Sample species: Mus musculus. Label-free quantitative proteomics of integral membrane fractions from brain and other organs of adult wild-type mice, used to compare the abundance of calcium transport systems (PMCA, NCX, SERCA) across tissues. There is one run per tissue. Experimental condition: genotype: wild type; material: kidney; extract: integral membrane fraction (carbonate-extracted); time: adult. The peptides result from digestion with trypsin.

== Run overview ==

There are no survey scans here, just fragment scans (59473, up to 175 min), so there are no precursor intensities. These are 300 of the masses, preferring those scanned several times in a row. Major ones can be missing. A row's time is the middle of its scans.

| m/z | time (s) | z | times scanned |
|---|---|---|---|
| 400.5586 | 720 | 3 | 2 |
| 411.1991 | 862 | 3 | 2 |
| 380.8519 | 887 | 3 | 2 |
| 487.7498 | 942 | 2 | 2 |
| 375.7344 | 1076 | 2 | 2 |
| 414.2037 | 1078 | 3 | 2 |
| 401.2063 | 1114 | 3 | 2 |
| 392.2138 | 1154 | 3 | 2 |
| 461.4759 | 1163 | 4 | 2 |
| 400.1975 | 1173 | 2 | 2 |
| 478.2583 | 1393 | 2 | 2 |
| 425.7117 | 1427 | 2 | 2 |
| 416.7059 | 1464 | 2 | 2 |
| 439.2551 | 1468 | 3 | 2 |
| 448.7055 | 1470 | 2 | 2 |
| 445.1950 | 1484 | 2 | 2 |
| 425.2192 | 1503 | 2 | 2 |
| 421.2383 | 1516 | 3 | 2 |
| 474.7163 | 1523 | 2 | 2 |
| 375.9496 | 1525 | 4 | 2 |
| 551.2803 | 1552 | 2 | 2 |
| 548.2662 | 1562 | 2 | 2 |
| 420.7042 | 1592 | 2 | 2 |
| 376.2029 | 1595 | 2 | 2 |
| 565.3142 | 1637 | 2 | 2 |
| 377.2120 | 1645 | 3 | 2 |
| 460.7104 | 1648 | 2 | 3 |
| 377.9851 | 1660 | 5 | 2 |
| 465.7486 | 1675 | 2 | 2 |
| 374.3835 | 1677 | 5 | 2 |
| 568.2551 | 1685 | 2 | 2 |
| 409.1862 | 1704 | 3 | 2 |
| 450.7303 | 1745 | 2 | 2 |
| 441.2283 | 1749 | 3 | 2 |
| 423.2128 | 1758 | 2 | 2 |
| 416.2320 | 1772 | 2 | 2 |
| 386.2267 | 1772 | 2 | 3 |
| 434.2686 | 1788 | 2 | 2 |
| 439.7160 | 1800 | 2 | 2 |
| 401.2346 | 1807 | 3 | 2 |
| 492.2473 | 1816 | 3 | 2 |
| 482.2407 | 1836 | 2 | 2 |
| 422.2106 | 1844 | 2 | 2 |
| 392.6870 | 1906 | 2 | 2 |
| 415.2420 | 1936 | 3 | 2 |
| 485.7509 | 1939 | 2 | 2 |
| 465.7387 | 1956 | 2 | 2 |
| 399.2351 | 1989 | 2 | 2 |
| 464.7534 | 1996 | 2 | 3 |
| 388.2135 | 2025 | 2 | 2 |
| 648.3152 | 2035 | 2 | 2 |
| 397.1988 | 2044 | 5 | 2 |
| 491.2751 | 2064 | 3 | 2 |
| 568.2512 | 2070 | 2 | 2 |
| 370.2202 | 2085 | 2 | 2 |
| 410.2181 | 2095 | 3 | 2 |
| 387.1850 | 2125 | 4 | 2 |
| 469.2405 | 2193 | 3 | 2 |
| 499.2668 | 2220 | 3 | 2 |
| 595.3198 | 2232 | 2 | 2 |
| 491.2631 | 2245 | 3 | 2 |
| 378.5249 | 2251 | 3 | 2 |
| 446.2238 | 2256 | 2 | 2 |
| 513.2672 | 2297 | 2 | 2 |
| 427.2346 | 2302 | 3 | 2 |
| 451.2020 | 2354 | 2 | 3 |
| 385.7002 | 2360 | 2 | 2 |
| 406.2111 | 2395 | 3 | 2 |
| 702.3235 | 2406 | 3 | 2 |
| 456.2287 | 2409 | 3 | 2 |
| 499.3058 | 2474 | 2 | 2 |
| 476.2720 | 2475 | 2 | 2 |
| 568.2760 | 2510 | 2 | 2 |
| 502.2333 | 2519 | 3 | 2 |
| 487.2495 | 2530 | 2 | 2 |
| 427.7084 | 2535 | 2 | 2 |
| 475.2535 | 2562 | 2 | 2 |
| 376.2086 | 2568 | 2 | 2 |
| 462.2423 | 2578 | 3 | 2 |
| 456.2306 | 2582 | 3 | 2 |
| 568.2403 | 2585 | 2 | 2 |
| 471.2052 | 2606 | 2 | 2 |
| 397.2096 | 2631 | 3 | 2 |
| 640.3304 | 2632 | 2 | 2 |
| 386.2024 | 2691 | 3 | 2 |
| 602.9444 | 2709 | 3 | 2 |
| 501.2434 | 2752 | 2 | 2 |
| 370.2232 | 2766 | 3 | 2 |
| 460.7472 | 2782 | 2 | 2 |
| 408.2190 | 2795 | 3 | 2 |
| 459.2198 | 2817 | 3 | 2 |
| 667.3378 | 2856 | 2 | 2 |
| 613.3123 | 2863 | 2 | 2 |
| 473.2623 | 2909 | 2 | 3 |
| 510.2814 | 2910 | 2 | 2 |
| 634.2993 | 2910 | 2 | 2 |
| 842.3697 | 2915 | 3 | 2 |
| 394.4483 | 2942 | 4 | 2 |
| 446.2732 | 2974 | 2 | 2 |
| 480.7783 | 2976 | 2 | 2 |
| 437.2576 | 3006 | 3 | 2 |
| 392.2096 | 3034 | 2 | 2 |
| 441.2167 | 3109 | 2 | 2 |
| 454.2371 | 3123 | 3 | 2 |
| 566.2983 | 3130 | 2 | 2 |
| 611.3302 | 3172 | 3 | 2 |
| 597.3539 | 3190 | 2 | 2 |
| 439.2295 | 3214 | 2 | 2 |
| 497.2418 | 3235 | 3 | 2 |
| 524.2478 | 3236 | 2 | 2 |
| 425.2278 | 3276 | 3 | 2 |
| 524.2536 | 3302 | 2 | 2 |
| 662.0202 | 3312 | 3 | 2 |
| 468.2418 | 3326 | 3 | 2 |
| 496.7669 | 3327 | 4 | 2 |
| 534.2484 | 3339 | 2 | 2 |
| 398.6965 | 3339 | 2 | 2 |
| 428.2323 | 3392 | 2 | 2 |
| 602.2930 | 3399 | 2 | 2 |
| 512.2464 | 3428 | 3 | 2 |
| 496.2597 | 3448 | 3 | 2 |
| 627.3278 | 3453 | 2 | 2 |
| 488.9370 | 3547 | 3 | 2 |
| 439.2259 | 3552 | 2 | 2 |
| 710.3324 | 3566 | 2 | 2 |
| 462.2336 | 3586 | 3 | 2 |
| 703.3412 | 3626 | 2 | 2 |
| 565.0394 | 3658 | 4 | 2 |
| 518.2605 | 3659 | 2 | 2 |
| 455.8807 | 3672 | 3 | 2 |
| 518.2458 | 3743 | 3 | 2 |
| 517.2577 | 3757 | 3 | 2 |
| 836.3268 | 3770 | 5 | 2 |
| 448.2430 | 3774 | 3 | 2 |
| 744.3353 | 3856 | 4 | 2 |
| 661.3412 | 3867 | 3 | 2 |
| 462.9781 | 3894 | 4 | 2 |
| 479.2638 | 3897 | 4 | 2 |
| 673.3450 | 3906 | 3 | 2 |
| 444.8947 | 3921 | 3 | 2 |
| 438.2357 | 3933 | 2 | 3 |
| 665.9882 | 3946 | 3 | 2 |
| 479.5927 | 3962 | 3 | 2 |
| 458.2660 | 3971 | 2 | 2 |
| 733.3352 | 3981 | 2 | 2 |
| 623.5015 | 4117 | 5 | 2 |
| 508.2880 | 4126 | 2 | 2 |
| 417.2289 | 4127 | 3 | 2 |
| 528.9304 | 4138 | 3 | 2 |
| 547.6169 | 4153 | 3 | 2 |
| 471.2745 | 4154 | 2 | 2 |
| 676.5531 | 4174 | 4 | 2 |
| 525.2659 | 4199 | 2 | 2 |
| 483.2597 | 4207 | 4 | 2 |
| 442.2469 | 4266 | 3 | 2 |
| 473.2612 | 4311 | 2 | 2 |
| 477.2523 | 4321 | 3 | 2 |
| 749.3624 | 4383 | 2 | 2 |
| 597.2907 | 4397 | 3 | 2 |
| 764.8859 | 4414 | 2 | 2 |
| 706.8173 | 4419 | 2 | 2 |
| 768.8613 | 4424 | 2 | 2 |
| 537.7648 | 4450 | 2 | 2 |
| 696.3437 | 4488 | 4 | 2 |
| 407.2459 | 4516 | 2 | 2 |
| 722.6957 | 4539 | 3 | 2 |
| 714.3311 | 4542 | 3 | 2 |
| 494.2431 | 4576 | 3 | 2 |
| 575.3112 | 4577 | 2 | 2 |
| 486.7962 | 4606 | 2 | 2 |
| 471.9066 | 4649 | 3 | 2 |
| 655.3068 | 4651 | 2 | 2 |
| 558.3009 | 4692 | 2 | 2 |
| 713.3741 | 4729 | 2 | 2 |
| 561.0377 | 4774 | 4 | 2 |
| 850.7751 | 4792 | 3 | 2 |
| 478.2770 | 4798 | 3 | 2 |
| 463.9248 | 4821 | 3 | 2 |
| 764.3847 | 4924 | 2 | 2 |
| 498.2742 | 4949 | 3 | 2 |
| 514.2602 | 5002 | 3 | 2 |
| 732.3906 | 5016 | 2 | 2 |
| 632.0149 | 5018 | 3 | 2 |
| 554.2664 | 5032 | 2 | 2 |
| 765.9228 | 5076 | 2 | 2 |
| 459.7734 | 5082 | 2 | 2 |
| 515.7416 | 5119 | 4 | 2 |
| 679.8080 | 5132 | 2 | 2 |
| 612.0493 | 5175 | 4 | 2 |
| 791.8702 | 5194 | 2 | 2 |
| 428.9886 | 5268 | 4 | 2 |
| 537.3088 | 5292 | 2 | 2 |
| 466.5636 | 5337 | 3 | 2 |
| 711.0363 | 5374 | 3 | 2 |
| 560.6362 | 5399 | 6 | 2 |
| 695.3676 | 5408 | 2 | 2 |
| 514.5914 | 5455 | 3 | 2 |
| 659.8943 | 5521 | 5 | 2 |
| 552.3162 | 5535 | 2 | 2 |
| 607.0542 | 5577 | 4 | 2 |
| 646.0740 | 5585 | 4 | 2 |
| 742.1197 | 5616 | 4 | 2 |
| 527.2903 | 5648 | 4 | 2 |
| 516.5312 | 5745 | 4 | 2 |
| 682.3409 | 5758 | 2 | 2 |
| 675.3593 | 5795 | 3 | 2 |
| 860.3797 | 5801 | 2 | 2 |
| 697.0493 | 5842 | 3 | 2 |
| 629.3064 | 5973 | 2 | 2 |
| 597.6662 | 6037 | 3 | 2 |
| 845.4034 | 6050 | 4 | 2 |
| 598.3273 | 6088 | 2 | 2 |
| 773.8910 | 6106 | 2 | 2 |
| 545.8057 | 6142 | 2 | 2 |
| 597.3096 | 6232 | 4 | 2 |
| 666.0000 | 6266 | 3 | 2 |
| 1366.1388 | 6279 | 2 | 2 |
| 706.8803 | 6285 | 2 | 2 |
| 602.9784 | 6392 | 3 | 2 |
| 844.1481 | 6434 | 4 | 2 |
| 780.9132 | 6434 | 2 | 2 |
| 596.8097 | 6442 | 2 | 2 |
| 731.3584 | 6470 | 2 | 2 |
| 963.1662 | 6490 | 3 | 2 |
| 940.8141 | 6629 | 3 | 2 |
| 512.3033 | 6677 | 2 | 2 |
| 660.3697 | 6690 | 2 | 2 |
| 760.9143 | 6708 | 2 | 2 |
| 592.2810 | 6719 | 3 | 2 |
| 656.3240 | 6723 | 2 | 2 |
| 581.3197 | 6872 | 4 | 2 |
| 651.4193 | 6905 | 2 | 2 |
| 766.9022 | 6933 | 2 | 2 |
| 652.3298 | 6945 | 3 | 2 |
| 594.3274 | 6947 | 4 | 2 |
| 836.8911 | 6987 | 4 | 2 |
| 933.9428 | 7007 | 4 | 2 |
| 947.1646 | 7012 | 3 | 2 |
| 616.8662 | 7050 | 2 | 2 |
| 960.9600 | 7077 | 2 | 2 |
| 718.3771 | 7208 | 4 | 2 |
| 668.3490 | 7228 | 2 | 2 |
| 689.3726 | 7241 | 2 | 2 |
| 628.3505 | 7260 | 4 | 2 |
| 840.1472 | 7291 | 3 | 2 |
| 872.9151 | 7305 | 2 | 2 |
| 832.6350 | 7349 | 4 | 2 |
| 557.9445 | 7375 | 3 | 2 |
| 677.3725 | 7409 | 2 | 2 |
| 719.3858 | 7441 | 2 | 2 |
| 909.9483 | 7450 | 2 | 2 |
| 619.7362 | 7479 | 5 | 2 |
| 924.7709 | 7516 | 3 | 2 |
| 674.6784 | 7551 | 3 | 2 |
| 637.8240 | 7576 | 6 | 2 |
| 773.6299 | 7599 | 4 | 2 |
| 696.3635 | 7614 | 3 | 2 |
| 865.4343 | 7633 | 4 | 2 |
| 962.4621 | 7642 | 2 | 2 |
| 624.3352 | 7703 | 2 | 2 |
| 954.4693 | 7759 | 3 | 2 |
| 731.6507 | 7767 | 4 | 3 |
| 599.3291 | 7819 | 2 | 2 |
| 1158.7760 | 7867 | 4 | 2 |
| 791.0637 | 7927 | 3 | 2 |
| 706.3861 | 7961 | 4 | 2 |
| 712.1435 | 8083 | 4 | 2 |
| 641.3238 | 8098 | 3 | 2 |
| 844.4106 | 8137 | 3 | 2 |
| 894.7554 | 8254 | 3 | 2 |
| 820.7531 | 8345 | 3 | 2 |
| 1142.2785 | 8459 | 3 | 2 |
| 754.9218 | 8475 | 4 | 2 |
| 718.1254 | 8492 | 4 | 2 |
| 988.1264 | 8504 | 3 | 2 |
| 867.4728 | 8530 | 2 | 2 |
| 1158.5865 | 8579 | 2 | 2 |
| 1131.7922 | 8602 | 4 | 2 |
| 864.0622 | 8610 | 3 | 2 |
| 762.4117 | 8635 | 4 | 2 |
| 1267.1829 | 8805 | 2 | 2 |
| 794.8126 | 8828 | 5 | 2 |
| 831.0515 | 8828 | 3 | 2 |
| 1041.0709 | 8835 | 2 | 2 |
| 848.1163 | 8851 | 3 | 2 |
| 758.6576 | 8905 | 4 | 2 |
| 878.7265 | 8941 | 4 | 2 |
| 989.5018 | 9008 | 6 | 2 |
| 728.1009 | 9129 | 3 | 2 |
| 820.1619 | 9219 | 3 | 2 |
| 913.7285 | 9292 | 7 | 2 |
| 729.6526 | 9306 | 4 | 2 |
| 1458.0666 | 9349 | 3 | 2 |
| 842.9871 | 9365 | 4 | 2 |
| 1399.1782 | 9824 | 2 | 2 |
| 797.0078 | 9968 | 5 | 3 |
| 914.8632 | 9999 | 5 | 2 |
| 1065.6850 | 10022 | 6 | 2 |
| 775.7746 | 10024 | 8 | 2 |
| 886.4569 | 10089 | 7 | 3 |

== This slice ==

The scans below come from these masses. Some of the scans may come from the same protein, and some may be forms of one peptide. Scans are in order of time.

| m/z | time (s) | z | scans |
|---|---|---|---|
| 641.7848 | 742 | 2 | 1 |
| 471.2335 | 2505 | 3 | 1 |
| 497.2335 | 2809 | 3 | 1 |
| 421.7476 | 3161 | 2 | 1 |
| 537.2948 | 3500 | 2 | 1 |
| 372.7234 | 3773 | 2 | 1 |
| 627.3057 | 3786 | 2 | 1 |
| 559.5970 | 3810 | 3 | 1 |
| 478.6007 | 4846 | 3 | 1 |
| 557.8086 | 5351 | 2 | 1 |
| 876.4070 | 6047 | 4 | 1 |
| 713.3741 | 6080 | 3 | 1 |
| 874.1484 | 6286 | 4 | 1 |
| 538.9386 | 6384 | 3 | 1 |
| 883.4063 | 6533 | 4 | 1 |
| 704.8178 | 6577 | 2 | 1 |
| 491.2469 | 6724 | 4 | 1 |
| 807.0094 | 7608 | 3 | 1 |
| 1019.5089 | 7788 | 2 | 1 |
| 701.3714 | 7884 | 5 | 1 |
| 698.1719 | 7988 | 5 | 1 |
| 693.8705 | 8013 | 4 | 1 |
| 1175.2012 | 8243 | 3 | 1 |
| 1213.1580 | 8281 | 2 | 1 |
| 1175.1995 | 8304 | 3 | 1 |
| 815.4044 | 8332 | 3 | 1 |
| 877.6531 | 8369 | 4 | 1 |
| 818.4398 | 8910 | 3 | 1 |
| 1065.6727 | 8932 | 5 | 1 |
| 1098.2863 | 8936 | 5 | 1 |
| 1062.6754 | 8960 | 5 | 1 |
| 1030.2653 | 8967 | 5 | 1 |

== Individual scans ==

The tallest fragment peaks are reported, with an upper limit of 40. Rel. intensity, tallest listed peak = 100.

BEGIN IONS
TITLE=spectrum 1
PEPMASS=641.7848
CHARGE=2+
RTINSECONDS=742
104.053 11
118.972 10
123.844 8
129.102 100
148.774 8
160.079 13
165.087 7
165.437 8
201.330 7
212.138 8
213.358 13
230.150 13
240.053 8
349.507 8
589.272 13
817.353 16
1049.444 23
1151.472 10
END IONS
Marked peaks:
Imm-M	104.053
What it could be:
#1 KC(cam)NC(cam)RQEMR at M+1 0.60
#2 another sequence or form 0.40

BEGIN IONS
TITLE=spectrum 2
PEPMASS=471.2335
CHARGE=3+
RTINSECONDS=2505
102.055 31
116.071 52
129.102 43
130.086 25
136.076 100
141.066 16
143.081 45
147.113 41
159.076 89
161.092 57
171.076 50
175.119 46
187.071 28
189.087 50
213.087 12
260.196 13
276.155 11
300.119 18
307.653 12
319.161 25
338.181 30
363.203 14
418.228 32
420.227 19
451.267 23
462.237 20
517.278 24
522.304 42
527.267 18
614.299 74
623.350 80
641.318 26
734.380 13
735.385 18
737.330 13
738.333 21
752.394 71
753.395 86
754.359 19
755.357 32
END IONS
Marked peaks:
y1	147.113
y3	319.161
y4	418.228
b3	363.203
b5	517.278
y1-H2O	129.102
y1-NH3	130.086
Imm-E	102.055
Imm-Y	136.076
What it could be:
#1 KYAPGYNAEVGDK 0.90
Probable second peptide in the scan: STETALYR [z=2] - y1 175.119, b2 189.087, y2 338.181, y3 451.267, y4 522.304, y5 623.350, y6 752.394

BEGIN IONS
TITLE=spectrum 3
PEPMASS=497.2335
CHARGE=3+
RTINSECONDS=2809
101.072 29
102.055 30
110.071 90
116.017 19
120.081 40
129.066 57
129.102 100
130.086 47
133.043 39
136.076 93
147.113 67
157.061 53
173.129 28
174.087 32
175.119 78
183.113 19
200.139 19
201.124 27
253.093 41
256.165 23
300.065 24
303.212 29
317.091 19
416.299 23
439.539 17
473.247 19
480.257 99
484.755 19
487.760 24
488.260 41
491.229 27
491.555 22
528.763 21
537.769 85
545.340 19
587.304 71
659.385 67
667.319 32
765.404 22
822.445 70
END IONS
Marked peaks:
y1	175.119
y2	303.212
y3	416.299
y4	545.340
y5	659.385
y6	822.445
y7++	480.257
y8++	537.769
y9++	587.304
y10++	667.319
b1	157.061
b2	317.091
y3-NH3++	200.139
y8-H2O++	528.763
b2-NH3	300.065
a1	129.066
parent-H2O+++	491.229
parent-NH3+++	491.555
internal DH	253.093
Imm-Q	101.072
Imm-E	102.055
Imm-H	110.071
Imm-C(cam)	133.043
Imm-Y	136.076
What it could be:
#1 (fo)-QC(cam)VDHYNEIKR 0.85
#2 another sequence or form 0.15

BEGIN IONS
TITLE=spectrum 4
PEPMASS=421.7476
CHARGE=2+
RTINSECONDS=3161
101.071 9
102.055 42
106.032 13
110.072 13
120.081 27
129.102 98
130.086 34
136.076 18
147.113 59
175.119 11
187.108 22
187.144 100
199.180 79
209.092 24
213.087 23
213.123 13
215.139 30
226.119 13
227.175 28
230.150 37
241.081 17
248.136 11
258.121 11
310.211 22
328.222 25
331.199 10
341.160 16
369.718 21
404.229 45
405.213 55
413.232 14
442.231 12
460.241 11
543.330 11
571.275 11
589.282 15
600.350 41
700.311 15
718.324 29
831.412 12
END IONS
Marked peaks:
y1	147.113
y4	543.330
y5	600.350
y1-H2O	129.102
y1-NH3	130.086
b2-NH3	226.119
parent-NH3++	413.232
What it could be:
#1 NKGPWLK 0.95

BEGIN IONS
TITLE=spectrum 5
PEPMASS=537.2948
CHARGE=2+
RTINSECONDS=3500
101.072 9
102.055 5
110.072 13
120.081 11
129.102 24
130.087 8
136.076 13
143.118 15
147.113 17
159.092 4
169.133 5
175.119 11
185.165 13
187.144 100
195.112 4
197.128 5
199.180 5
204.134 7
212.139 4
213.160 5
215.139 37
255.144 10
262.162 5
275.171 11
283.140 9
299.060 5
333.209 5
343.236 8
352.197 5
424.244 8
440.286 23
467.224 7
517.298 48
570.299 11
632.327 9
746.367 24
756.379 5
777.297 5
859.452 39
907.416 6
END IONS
Marked peaks:
y1	147.113
y5	517.298
y6	632.327
y7	746.367
y8	859.452
b2	215.139
y1-H2O	129.102
y1-NH3	130.087
b2-H2O	197.128
a2	187.144
What it could be:
#1 TLLNDPSSVK 0.99

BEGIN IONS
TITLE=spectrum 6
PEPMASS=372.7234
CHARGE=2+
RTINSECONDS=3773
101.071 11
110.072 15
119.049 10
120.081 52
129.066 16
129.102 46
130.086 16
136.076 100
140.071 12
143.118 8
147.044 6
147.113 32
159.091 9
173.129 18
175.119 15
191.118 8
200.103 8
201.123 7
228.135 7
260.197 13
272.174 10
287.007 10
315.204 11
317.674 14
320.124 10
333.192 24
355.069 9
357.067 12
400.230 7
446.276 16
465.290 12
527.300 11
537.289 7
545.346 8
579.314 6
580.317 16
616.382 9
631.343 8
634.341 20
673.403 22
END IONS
Marked peaks:
y1	147.113
y2	333.192
y3	446.276
y4	545.346
y5	616.382
y6	673.403
b2	129.066
b3	200.103
y1-H2O	129.102
y1-NH3	130.086
a2	101.071
internal GAV	228.135
Imm-W	159.091
What it could be:
#1 AGAVLWK 0.99

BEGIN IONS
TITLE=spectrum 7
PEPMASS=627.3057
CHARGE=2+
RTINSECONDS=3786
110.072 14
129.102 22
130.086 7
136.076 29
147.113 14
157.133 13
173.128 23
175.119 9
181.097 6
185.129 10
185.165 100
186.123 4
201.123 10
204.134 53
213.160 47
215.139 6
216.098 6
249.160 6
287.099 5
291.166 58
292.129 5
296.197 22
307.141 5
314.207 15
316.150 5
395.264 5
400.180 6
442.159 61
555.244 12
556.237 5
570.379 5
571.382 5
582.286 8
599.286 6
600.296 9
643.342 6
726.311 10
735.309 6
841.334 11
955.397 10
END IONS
Marked peaks:
y1	147.113
y2	204.134
y3	291.166
y4	442.159
y5	555.244
y7	726.311
y8	841.334
b2	213.160
b3	314.207
y1-H2O	129.102
y1-NH3	130.086
y2-H2O	186.123
b3-H2O	296.197
b4-H2O	395.264
a2	185.165
internal TV-CO	173.128
internal TV	201.123
internal IT	215.139
internal DGN	287.099
internal TVD	316.150
internal DGNI	400.180
What it could be:
#1 VITVDGNIC(triox)SGK 0.90

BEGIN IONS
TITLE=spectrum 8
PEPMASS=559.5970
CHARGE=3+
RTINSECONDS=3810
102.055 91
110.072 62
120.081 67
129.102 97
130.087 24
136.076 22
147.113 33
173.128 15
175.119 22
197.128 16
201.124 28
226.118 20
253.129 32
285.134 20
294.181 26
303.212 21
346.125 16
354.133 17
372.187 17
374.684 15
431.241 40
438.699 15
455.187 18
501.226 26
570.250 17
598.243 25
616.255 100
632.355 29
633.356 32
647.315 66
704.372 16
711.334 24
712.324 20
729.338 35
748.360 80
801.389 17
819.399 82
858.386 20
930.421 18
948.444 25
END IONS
Marked peaks:
y1	147.113
y2	294.181
y3	431.241
y5	647.315
y6	748.360
y6++	374.684
y7	819.399
y8	948.444
b2++	136.076
b3	372.187
b4	501.226
b5	616.255
b6	729.338
b7	858.386
y1-H2O	129.102
y1-NH3	130.087
y7-H2O	801.389
y8-H2O	930.421
b2-H2O	253.129
b5-H2O	598.243
b6-H2O	711.334
internal HF	285.134
internal TED	346.125
internal TSEH	455.187
Imm-E	102.055
Imm-H	110.072
Imm-F	120.081
What it could be:
#1 (fo)-NKTEDLEATSEHFK 0.85
#2 another sequence or form 0.15

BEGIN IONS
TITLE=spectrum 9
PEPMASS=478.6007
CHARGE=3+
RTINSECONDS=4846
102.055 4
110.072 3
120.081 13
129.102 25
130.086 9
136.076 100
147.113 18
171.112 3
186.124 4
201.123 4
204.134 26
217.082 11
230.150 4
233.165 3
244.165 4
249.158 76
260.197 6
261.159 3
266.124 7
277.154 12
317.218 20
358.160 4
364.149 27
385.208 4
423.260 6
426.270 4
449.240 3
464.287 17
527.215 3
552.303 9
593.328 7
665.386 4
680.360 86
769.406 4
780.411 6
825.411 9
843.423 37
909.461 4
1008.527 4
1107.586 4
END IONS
Marked peaks:
y1	147.113
y2	260.197
y3	423.260
y4	552.303
y5	665.386
y6	780.411
y7	909.461
y8	1008.527
y9	1107.586
b4	426.270
b7	769.406
b7++	385.208
y1-H2O	129.102
y1-NH3	130.086
a2	171.112
internal EDI	358.160
Imm-E	102.055
Imm-Y	136.076
What it could be:
#1 PTKVVEDIEYLK 0.99

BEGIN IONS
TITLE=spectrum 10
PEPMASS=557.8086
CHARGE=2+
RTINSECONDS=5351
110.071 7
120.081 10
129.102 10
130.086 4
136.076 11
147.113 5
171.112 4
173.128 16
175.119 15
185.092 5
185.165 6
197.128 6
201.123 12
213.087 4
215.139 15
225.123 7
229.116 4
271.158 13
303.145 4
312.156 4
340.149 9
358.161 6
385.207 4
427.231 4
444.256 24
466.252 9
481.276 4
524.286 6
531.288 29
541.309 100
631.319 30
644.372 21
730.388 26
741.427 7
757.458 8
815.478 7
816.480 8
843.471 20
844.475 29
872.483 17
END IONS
Marked peaks:
y1	175.119
y4	444.256
y5	531.288
y6	644.372
y7	757.458
y8	872.483
b3	358.161
y4-NH3	427.231
b2-H2O	225.123
b3-H2O	340.149
a2	215.139
What it could be:
#1 ELDLLSPTAR 0.99

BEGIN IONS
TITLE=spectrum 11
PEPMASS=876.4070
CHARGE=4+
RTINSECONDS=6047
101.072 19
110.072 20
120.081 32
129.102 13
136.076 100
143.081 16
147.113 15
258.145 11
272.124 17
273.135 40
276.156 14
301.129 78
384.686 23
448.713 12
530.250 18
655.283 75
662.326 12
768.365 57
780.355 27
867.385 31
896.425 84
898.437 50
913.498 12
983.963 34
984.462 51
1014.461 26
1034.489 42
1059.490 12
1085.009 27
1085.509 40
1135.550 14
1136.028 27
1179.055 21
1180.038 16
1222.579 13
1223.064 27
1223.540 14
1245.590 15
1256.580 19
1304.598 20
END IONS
Marked peaks:
y1	147.113
y2	276.156
y7	780.355
y8	867.385
y9	1014.461
y11	1256.580
y18++	983.963
y19++	1034.489
y20++	1085.009
y22++	1179.055
y23++	1222.579
b2	301.129
b6	655.283
b7	768.365
b7++	384.686
b8	896.425
b8++	448.713
b9	1059.490
b9++	530.250
y1-H2O	129.102
y2-H2O	258.145
a2	273.135
Imm-Q	101.072
Imm-H	110.072
Imm-F	120.081
Imm-Y	136.076
y18++ isotope	984.462
y20++ isotope	1085.509
What it could be:
#1 HYPEAGIQYSSTTTGDGRPLDIEFSGSC(cam)SLEK 0.99

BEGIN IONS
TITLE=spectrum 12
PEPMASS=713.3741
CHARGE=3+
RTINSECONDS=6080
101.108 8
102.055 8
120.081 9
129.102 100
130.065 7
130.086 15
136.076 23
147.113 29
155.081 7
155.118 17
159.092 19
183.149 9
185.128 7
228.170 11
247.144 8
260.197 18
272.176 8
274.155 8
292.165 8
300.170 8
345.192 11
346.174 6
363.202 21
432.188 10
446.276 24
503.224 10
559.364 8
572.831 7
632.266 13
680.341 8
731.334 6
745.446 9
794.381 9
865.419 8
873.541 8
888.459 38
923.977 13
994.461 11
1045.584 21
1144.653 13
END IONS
Against scan 2, this peptide measures about 726.42 Da heavier. Recurring here: that scan's b3 and y1. Moved by the same mass: that scan's y3 to 1045.584 (y8 here), y4 to 1144.653 (y9 here).
Marked peaks:
y1	147.113
y2	260.197
y3	446.276
y4	559.364
y5	745.446
y6	873.541
y8	1045.584
y9	1144.653
y9++	572.831
y15++	888.459
y16++	923.977
b2	292.165
b3	363.202
b6	680.341
b7	794.381
b8	865.419
b9	994.461
y1-H2O	129.102
y1-NH3	130.086
b2-H2O	274.155
b3-H2O	345.192
b3-NH3	346.174
a1	101.108
internal PG	155.081
internal WI-CO	272.176
internal WI	300.170
internal PGYN	432.188
internal PGYNA	503.224
internal PGYNAE	632.266
Imm-E	102.055
Imm-Y	136.076
Imm-W	159.092
What it could be:
#1 KYAPGYNAEVGDKWIWLK 0.99

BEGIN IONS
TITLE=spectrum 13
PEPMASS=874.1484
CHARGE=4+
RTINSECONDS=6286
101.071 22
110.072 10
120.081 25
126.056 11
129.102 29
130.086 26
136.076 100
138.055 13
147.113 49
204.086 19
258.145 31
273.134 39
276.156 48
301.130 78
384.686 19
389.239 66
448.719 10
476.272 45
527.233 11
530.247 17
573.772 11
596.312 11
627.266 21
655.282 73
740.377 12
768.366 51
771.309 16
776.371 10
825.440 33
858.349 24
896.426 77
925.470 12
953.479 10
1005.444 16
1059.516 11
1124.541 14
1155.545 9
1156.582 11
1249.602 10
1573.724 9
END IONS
Marked peaks:
y1	147.113
y2	276.156
y3	389.239
y4	476.272
y5	627.266
y8	858.349
b2	301.130
b6	655.282
b7	768.366
b7++	384.686
b8	896.426
b8++	448.719
b9++	530.247
y1-H2O	129.102
y1-NH3	130.086
y2-H2O	258.145
a2	273.134
a7	740.377
Imm-Q	101.071
Imm-H	110.072
Imm-F	120.081
Imm-Y	136.076
What it could be:
#1 HYPEAGIQYSSTTTGDGRPLDIEFSGSC(triox)SLEK 0.40
#2 another sequence or form 0.60

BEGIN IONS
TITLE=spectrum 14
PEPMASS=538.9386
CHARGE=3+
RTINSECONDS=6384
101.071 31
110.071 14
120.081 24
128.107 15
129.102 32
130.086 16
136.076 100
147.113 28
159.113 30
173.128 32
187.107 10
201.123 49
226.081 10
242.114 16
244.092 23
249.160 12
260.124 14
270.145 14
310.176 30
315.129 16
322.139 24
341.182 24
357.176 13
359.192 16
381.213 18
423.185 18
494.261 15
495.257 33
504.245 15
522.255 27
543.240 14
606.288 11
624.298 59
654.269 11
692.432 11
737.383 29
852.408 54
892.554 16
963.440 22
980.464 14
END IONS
Marked peaks:
y1	147.113
y2	310.176
y3	381.213
y4	495.257
y5	624.298
y6	737.383
y7	852.408
y8	980.464
b2	201.123
b4	359.192
b5	522.255
y1-H2O	129.102
y1-NH3	130.086
y5-H2O	606.288
y8-NH3	963.440
b3-H2O	270.145
b4-H2O	341.182
b5-H2O	504.245
a2	173.128
a5	494.261
internal TSA-H2O	242.114
internal QD	244.092
internal TSA	260.124
internal ENA	315.129
internal SAY	322.139
internal LQD	357.176
internal TSAY	423.185
Imm-Q	101.071
Imm-Y	136.076
What it could be:
#1 VTSAYLQDIENAYK 0.99

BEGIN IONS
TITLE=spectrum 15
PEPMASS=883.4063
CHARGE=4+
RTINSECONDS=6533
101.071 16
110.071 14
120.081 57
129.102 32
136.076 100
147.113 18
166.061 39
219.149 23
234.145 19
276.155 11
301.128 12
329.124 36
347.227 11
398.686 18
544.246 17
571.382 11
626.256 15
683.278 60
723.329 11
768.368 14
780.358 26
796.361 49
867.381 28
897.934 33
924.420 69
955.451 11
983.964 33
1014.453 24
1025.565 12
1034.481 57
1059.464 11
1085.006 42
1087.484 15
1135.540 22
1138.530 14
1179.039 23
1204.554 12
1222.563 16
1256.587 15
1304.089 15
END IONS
Relative to scan 11, this peptide measures about 28.00 Da heavier. Shared peaks include scan 11's y8, y9, y11, y18++, y19++, y20++, y22++ and y23++. Shifted by that mass, divided by the ion's charge: that scan's b2 to 329.124, b6 to 683.278, b7 to 796.361, b7++ to 398.686, b8 to 924.420.
Marked peaks:
y1	147.113
y2	276.155
y6	723.329
y7	780.358
y8	867.381
y9	1014.453
y11	1256.587
y16++	897.934
y17++	955.451
y18++	983.964
y19++	1034.481
y20++	1085.006
y21++	1135.540
y22++	1179.039
y23++	1222.563
y24++	1304.089
b1	166.061
b2	329.124
b5	626.256
b6	683.278
b7	796.361
b7++	398.686
b8	924.420
b9	1087.484
b9++	544.246
y1-H2O	129.102
a2	301.128
a7	768.368
Imm-Q	101.071
Imm-H	110.071
Imm-F	120.081
Imm-Y	136.076
What it could be:
#1 (fo)-HYPEAGIQYSSTTTGDGRPLDIEFSGSC(cam)SLEK 0.85
#2 another sequence or form 0.15

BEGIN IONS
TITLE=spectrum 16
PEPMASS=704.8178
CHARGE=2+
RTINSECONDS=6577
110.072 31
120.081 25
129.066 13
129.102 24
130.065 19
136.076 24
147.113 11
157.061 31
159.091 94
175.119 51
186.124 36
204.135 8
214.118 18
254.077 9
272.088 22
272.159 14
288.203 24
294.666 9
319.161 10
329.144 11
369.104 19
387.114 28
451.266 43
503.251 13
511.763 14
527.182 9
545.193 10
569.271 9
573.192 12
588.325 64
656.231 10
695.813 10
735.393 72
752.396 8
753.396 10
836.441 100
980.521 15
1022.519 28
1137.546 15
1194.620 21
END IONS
Marked peaks:
y1	175.119
y2	288.203
y3	451.266
y4	588.325
y5	735.393
y6	836.441
y7	1022.519
y7++	511.763
y8	1137.546
y8++	569.271
b1	157.061
b2	272.088
b3	387.114
b4	573.192
y7-NH3++	503.251
b2-H2O	254.077
b3-H2O	369.104
b5-H2O	656.231
a1	129.066
parent-H2O++	695.813
Imm-H	110.072
Imm-F	120.081
Imm-Y	136.076
Imm-W	159.091
What it could be:
#1 (fo)-QDDWTFHYLR 0.90

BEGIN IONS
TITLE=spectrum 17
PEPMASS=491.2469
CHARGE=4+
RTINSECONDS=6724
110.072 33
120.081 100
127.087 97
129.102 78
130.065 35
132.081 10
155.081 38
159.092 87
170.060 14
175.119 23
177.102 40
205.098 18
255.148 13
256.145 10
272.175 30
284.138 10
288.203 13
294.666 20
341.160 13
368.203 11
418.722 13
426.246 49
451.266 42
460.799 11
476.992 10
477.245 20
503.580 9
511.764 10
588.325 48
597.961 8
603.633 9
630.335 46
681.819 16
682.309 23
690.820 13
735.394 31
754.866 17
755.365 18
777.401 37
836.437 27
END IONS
Compared with scan 16, the neutral mass is about 553.34 Da heavier. Shared peaks include that scan's y1, y2, y3, y4, y5, y6 and y7++.
Marked peaks:
y1	175.119
y2	288.203
y3	451.266
y4	588.325
y4++	294.666
y5	735.394
y5++	368.203
y6	836.437
y6++	418.722
y7++	511.764
y10++	690.820
y11++	754.866
y11+++	503.580
y14++++	476.992
b2	155.081
b3	341.160
y10-H2O++	681.819
y10-NH3++	682.309
a2	127.087
internal PW-CO	256.145
internal PW	284.138
Imm-H	110.072
Imm-F	120.081
Imm-W	159.092
y14++++ isotope	477.245
y11++ isotope	755.365
What it could be:
#1 GPWLKQDDWTFHYLR 0.99

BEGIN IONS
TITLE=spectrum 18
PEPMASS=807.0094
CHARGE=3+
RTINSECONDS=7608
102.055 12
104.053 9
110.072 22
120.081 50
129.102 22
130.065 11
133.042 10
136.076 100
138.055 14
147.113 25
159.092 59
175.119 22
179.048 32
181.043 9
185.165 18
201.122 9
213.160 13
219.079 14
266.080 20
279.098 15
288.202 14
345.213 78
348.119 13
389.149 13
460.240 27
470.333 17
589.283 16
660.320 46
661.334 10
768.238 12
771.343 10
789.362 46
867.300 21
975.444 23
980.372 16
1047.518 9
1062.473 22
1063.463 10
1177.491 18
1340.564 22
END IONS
Marked peaks:
y1	147.113
y3	345.213
y4	460.240
y5	589.283
y6	660.320
y7	789.362
y8	975.444
y9	1062.473
y10	1177.491
y11	1340.564
b2	219.079
b3	348.119
b6	768.238
b7	867.300
y1-H2O	129.102
internal VL-CO	185.165
internal VL	213.160
internal YD	279.098
internal C(cam)EV	389.149
Imm-E	102.055
Imm-M	104.053
Imm-C(cam)	133.042
Imm-Y	136.076
Imm-W	159.092
What it could be:
#1 MSEMC(cam)EVLVYDSWEAEDPTK 0.99

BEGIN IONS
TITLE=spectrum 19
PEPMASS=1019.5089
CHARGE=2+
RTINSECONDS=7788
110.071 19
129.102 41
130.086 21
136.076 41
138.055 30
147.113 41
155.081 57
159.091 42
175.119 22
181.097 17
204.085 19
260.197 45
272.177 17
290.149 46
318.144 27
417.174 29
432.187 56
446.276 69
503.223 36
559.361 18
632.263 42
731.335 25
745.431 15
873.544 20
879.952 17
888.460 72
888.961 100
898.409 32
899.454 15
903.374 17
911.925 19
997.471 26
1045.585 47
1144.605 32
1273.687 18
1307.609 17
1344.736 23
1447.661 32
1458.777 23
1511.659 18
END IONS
Against scan 12, this peptide measures about 100.10 Da lighter. The peaks in common include scan 12's y1, y2, y3, y4, y5, y6, y8 and y15++.
Marked peaks:
y1	147.113
y2	260.197
y3	446.276
y4	559.361
y5	745.431
y6	873.544
y8	1045.585
y10	1273.687
y11	1344.736
y12	1458.777
y15++	888.460
b4	417.174
y1-H2O	129.102
y1-NH3	130.086
y15-NH3++	879.952
b13-H2O++	731.335
internal PG	155.081
internal PGY	318.144
internal PGYN	432.187
internal PGYNA	503.223
internal PGYNAE	632.263
Imm-Y	136.076
Imm-W	159.091
y15++ isotope	888.961
What it could be:
#1 (fo)-YAPGYNAEVGDKWIWLK 0.85
#2 another sequence or form 0.15

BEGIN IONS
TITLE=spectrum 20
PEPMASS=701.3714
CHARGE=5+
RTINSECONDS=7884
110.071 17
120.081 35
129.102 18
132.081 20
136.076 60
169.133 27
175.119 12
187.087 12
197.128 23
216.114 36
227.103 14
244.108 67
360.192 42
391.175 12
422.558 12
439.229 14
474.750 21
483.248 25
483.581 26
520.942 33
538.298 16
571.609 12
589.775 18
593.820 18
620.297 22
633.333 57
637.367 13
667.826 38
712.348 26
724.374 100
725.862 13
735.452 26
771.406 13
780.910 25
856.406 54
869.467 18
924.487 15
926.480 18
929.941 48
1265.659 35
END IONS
Marked peaks:
y1	175.119
y7	712.348
y9	926.480
y12	1265.659
y12++	633.333
y12+++	422.558
y14++	771.406
y16++	869.467
b3	360.192
b12++	725.862
b2-CH4SO	197.128
Imm-H	110.071
Imm-Y	136.076
What it could be:
#1 M(ox)LVQDKTEVLNYTTIPVYLPEITIGAHQGSR 0.90

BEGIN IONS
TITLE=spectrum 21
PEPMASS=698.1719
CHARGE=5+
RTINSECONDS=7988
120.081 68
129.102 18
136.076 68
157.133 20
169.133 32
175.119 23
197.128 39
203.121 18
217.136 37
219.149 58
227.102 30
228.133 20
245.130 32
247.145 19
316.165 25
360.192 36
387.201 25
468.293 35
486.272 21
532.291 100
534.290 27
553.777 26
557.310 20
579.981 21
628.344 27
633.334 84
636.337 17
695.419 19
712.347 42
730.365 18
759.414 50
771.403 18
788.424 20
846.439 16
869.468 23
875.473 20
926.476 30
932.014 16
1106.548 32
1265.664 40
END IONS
Relative to scan 20, this peptide measures about 16.00 Da lighter. The peaks in common include scan 20's y1, y7, y9, y12, y12++, y14++ and y16++.
Marked peaks:
y1	175.119
y7	712.347
y9	926.476
y12	1265.664
y12++	633.334
y14++	771.403
y16++	869.468
y16+++	579.981
b2	245.130
b11++	636.337
a2	217.136
internal PVY	360.192
Imm-Y	136.076
What it could be:
#1 MLVQDKTEVLNYTTIPVYLPEITIGAHQGSR 0.90

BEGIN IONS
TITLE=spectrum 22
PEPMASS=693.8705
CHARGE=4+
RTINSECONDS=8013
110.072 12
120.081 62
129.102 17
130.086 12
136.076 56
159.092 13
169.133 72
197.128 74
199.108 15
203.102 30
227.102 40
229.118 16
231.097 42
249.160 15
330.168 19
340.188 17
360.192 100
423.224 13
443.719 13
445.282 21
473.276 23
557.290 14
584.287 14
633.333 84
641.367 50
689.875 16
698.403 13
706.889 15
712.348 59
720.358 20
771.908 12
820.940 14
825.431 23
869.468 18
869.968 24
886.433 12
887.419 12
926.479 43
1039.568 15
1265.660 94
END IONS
Compared with scan 21, the neutral mass is about 714.37 Da lighter. Recurring here: that scan's y7, y9, y12, y12++ and y16++.
Marked peaks:
y5	584.287
y7	712.348
y8	825.431
y9	926.479
y10	1039.568
y12	1265.660
y12++	633.333
y13++	689.875
y15++	820.940
y16++	869.468
b2	231.097
b3	330.168
b5	557.290
b6	720.358
a2	203.102
internal PV-CO	169.133
internal PV	197.128
internal PE-CO	199.108
internal PE	227.102
internal EV	229.118
internal LPE	340.188
internal PVY	360.192
internal IPVY	473.276
Imm-H	110.072
Imm-Y	136.076
y16++ isotope	869.968
What it could be:
#1 TEVLNYTTIPVYLPEITIGAHQGSR 0.99

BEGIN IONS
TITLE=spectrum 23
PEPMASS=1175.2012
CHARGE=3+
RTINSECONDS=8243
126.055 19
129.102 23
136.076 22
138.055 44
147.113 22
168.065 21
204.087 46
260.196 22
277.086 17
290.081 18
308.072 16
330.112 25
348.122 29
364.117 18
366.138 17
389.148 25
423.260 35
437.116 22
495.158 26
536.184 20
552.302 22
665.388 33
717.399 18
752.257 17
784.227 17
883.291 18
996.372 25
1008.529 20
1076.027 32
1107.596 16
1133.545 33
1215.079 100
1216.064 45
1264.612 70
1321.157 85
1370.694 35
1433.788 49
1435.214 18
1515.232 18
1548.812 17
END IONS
Relative to scan 9, the neutral mass is about 2089.80 Da heavier. The peaks in common include scan 9's y1, y2, y3, y4, y5, y8 and y9.
Marked peaks:
y1	147.113
y2	260.196
y3	423.260
y4	552.302
y5	665.388
y8	1008.529
y9	1107.596
y12	1433.788
y12++	717.399
y13	1548.812
y18++	1076.027
y19++	1133.545
y20++	1215.079
y21++	1264.612
y22++	1321.157
y23++	1370.694
y24++	1435.214
y25++	1515.232
b3	348.122
b4	495.158
b6	784.227
b7	883.291
b8	996.372
y1-H2O	129.102
b3-H2O	330.112
internal EM(ox)	277.086
internal C(cam)E	290.081
internal M(ox)C(cam)	308.072
internal SEM(ox)	364.117
internal C(cam)EV	389.148
internal EM(ox)C(cam)	437.116
internal M(ox)C(cam)EV	536.184
Imm-Y	136.076
What it could be:
#1 MSEM(ox)C(cam)EVLVYDSWEAEDPTKVVEDIEYLK 0.95

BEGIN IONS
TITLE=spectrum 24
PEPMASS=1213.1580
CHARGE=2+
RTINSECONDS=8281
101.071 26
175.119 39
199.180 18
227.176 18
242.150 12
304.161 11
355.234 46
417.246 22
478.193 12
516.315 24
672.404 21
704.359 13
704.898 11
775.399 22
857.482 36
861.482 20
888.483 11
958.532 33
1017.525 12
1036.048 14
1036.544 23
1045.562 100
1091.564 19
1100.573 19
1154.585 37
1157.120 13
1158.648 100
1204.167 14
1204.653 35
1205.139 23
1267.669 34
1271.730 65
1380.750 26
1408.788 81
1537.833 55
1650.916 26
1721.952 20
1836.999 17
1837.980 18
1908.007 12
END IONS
Marked peaks:
y1	175.119
y2	304.161
y3	417.246
y4	516.315
y6	672.404
y8	857.482
y9	958.532
y10	1045.562
y11	1158.648
y12	1271.730
y13	1408.788
y13++	704.898
y14	1537.833
y15	1650.916
y16	1721.952
y16++	861.482
y18	1908.007
y19++	1036.048
b2	227.176
b3	355.234
b6	704.359
b7	775.399
b8	888.483
b9	1017.525
b10	1154.585
b11	1267.669
b12	1380.750
y20-NH3++	1091.564
a2	199.180
parent-NH3++	1204.653
internal LQ	242.150
internal QYAD	478.193
Imm-Q	101.071
y19++ isotope	1036.544
What it could be:
#1 LLQYADALEHLLSTGQGVVLER 0.99

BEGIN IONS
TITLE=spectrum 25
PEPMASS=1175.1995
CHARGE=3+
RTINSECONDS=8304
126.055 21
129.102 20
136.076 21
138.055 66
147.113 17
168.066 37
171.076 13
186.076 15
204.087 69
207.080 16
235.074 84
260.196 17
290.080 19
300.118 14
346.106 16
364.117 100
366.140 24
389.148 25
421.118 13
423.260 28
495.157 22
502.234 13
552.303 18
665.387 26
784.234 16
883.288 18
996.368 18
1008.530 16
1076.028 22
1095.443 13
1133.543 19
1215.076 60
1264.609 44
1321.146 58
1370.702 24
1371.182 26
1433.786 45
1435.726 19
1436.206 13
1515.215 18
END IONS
The same precursor as scan 23. A modification may sit on another residue here, which would move the fragments between the two sites. The peaks in common include scan 23's y8, y12, y18++, y19++, y20++, y21++, y22++ and y25++.
Marked peaks:
y1	147.113
y2	260.196
y3	423.260
y4	552.303
y5	665.387
y8	1008.530
y12	1433.786
y18++	1076.028
y19++	1133.543
y20++	1215.076
y21++	1264.609
y22++	1321.146
y25++	1515.215
b2	235.074
b3	364.117
b4	495.157
b6	784.234
b9	1095.443
y1-H2O	129.102
b2-CH4SO	171.076
b3-CH4SO	300.118
b3-H2O	346.106
a2	207.080
internal C(cam)E	290.080
internal C(cam)EV	389.148
internal EMC(cam)	421.118
internal C(cam)EVL	502.234
Imm-Y	136.076
What it could be:
#1 M(ox)SEMC(cam)EVLVYDSWEAEDPTKVVEDIEYLK 0.99

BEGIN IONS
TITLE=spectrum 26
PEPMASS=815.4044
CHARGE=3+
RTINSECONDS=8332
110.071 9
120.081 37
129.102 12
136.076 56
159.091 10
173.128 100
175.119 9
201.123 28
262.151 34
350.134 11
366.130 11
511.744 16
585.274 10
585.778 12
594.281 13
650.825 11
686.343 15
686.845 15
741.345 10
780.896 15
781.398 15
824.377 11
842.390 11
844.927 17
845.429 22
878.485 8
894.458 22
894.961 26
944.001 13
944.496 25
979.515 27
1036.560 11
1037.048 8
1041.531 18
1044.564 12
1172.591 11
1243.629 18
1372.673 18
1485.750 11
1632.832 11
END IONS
Marked peaks:
y7	878.485
y8	1041.531
y9	1172.591
y10	1243.629
y11	1372.673
y11++	686.845
y12	1485.750
y13	1632.832
b2	201.123
y1-H2O	129.102
a2	173.128
internal SDF	350.134
internal YSD	366.130
Imm-F	120.081
Imm-Y	136.076
What it could be:
#1 SIYSDFVFLEAMYNQGYIRK 0.90

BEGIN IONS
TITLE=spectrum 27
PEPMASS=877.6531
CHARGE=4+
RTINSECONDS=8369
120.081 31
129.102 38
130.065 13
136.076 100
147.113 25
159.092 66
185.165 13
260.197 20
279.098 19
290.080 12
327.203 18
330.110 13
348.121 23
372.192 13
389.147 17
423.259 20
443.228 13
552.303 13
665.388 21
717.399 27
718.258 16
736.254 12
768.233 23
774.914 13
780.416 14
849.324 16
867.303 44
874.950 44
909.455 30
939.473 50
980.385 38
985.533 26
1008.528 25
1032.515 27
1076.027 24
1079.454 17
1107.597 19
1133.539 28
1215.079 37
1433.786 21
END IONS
Compared with scan 25, the neutral mass is about 15.99 Da lighter. Shared peaks include scan 25's y3, y4, y5, y8, y12, y18++, y19++ and y20++. Moved by the same mass: that scan's b3 to 348.121, b6 to 768.233, b9 to 1079.454.
Marked peaks:
y1	147.113
y2	260.197
y3	423.259
y4	552.303
y5	665.388
y6	780.416
y7	909.455
y8	1008.528
y9	1107.597
y12	1433.786
y12++	717.399
y13++	774.914
y15++	874.950
y16++	939.473
y17++	1032.515
y18++	1076.027
y19++	1133.539
y20++	1215.079
b3	348.121
b6	768.233
b7	867.303
b8	980.385
b9	1079.454
y1-H2O	129.102
b3-H2O	330.110
internal YD	279.098
internal C(cam)E	290.080
internal PTK	327.203
internal C(cam)EV	389.147
Imm-Y	136.076
Imm-W	159.092
What it could be:
#1 MSEMC(cam)EVLVYDSWEAEDPTKVVEDIEYLK 0.99

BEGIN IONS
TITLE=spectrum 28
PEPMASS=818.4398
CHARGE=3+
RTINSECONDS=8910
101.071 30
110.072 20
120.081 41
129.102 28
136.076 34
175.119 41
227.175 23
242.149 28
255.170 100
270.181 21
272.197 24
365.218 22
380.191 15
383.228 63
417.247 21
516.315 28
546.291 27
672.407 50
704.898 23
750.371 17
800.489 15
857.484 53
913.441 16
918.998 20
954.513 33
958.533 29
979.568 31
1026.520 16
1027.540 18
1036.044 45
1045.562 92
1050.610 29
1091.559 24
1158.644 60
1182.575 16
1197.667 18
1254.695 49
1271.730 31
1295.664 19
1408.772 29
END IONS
Compared with scan 24, this peptide measures about 28.00 Da heavier. The peaks in common include scan 24's y6, y8, y9, y10, y11, y12, y13++ and y19++. Shifted by that mass: scan 24's b2 to 255.170, b3 to 383.228, b10 to 1182.575, b11 to 1295.664.
Marked peaks:
y1	175.119
y3	417.247
y4	516.315
y6	672.407
y8	857.484
y9	958.533
y10	1045.562
y11	1158.644
y12	1271.730
y13++	704.898
y17++	918.998
y18++	954.513
y19++	1036.044
b2	255.170
b3	383.228
b4	546.291
b10	1182.575
b11	1295.664
y12-NH3	1254.695
y20-NH3++	1091.559
b3-H2O	365.218
a2	227.175
internal LQ	242.149
internal LEH	380.191
Imm-Q	101.071
Imm-H	110.072
Imm-Y	136.076
What it could be:
#1 (fo)-LLQYADALEHLLSTGQGVVLER 0.80
#2 another sequence or form 0.20

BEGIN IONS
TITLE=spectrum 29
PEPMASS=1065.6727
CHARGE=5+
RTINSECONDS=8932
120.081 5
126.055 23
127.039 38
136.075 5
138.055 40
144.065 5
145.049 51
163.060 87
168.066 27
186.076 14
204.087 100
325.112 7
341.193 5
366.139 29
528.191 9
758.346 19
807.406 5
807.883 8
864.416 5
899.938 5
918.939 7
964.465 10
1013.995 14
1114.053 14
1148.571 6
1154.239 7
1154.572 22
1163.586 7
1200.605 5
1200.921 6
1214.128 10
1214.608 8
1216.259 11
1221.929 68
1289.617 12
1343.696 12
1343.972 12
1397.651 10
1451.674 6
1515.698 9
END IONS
Marked peaks: -
What it could be: no peptide assigned

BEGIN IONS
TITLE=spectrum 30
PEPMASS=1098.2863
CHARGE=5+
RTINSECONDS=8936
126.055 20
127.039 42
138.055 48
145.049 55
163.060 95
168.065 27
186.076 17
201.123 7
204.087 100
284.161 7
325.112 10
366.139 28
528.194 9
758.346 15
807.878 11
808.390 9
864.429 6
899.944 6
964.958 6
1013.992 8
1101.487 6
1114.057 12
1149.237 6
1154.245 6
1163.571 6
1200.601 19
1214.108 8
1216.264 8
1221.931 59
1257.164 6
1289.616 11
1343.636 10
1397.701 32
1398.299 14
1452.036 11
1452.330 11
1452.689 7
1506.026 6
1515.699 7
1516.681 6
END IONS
Marked peaks:
y13	1515.699
y13++	758.346
y14++	807.878
y15++	864.429
y16++	899.944
y18++	1013.992
y20++	1114.057
y21++	1163.571
y22++	1214.108
HexNAc fragment oxonium	138.055
HexNAc-2H2O oxonium	168.065
HexNAc-H2O oxonium	186.076
HexNAc oxonium	204.087
HexHexNAc oxonium	366.139
Hex2HexNAc oxonium	528.194
Y0+++	1154.245
Y1+++	1221.931
Y2+++	1289.616
Y3+++	1343.636
internal VT	201.123
What it could be:
#1 RGDDLYTN(HexNAc2Hex10)VTVSLVEALVGFEM(ox)DITHLDGHK 0.90

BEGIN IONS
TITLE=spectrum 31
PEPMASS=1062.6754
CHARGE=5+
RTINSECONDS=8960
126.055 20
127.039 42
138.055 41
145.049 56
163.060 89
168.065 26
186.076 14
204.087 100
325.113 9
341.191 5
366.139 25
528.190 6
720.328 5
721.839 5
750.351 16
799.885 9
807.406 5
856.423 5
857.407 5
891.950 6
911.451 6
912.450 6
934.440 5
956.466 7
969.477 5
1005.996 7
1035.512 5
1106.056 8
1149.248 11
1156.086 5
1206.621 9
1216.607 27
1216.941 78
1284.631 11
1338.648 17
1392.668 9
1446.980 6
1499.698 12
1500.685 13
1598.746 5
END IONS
Marked peaks: -
What it could be: unassigned

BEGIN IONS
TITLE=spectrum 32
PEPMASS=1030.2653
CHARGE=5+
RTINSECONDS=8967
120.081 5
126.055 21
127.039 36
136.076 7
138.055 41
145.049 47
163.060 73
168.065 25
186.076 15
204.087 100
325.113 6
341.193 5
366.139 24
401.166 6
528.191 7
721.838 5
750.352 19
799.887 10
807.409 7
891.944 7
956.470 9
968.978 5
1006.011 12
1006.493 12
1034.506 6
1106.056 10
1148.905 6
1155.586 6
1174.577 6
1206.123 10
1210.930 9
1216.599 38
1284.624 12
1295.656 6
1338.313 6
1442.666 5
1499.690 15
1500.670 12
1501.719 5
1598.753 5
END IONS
Marked peaks:
y3	341.193
y7	807.409
y12	1442.666
y12++	721.838
y13	1499.690
y13++	750.352
y14	1598.753
y14++	799.887
y16++	891.944
y17++	956.470
y18++	1006.011
y20++	1106.056
y21++	1155.586
y22++	1206.123
b9	1034.506
b11-H2O	1216.599
a9	1006.493
HexNAc fragment oxonium	138.055
HexNAc-2H2O oxonium	168.065
HexNAc-H2O oxonium	186.076
HexNAc oxonium	204.087
HexHexNAc oxonium	366.139
Hex2HexNAc oxonium	528.191
Y0+++	1148.905
Y3+++	1338.313
internal GDDL	401.166
Imm-F	120.081
Imm-Y	136.076
What it could be:
#1 RGDDLYTN(HexNAc2Hex8)VTVSLVEALVGFEMDITHLDGHK 0.90

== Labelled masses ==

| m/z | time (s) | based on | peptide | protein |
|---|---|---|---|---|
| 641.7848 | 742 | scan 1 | KC(cam)NC(cam)RQEMR at M+1 (uncertain) | Dnajb11, if the peptide is right |
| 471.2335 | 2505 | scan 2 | KYAPGYNAEVGDK | Ndufa10 |
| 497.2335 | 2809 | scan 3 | (fo)-QC(cam)VDHYNEIKR | Ndufa10 |
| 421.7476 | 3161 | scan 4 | NKGPWLK | Ndufa10 |
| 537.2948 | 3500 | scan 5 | TLLNDPSSVK | Prom2 |
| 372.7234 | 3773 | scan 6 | AGAVLWK | Prom2 |
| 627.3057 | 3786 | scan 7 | VITVDGNIC(triox)SGK | Ndufa10 |
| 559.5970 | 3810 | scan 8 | (fo)-NKTEDLEATSEHFK | Vamp8 |
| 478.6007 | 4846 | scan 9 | PTKVVEDIEYLK | Ndufa10 |
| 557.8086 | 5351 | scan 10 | ELDLLSPTAR | Prom2 |
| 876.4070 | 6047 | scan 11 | HYPEAGIQYSSTTTGDGRPLDIEFSGSC(cam)SLEK | Ndufa10 |
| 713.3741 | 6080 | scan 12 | KYAPGYNAEVGDKWIWLK | Ndufa10 |
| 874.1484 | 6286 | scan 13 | HYPEAGIQYSSTTTGDGRPLDIEFSGSC(triox)SLEK (only a guess) | Ndufa10, if the peptide is right |
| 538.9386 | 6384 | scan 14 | VTSAYLQDIENAYK | Ndufa10 |
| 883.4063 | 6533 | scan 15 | (fo)-HYPEAGIQYSSTTTGDGRPLDIEFSGSC(cam)SLEK | Ndufa10 |
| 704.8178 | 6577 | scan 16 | (fo)-QDDWTFHYLR | Ndufa10 |
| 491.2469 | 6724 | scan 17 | GPWLKQDDWTFHYLR | Ndufa10 |
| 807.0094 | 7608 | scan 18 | MSEMC(cam)EVLVYDSWEAEDPTK | Ndufa10 |
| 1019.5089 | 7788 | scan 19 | (fo)-YAPGYNAEVGDKWIWLK | Ndufa10 |
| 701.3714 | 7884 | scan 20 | M(ox)LVQDKTEVLNYTTIPVYLPEITIGAHQGSR | Ndufa10 |
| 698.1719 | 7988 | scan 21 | MLVQDKTEVLNYTTIPVYLPEITIGAHQGSR | Ndufa10 |
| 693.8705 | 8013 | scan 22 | TEVLNYTTIPVYLPEITIGAHQGSR | Ndufa10 |
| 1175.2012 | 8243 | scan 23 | MSEM(ox)C(cam)EVLVYDSWEAEDPTKVVEDIEYLK | Ndufa10 |
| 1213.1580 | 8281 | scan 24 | LLQYADALEHLLSTGQGVVLER | Ndufa10 |
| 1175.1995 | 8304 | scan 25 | M(ox)SEMC(cam)EVLVYDSWEAEDPTKVVEDIEYLK | Ndufa10 |
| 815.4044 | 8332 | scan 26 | SIYSDFVFLEAMYNQGYIRK | Ndufa10 |
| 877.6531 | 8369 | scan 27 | MSEMC(cam)EVLVYDSWEAEDPTKVVEDIEYLK | Ndufa10 |
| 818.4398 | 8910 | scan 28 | (fo)-LLQYADALEHLLSTGQGVVLER (uncertain) | Ndufa10, if the peptide is right |
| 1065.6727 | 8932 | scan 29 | unlabelled | - |
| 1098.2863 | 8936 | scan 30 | RGDDLYTN(HexNAc2Hex10)VTVSLVEALVGFEM(ox)DITHLDGHK | Dnajb11 |
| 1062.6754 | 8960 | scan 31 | unlabelled | - |
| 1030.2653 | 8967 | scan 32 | RGDDLYTN(HexNAc2Hex8)VTVSLVEALVGFEMDITHLDGHK | Dnajb11 |

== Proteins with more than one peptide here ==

- Scans 2, 3, 4, 7, 9, 11, 12, 14, 15, 16, 17, 18, 19, 20, 21, 22, 23, 24, 25, 26 and 27: 17 peptides of NADH dehydrogenase [ubiquinone] 1 alpha subcomplex subunit 10, mitochondrial (Ndufa10, Q99LC3). These scans cover residues 59-70, 85-116, 140-192, 229-242, 249-277, 279-326 and 338-355 of its 355 residues. Scans 13 and 28 may belong here too.
- Scans 5, 6 and 10: 3 peptides of Prominin-2 (Prom2, Q3UUY6). These scans cover residues 86-95, 553-559 and 595-604 of its 835 residues.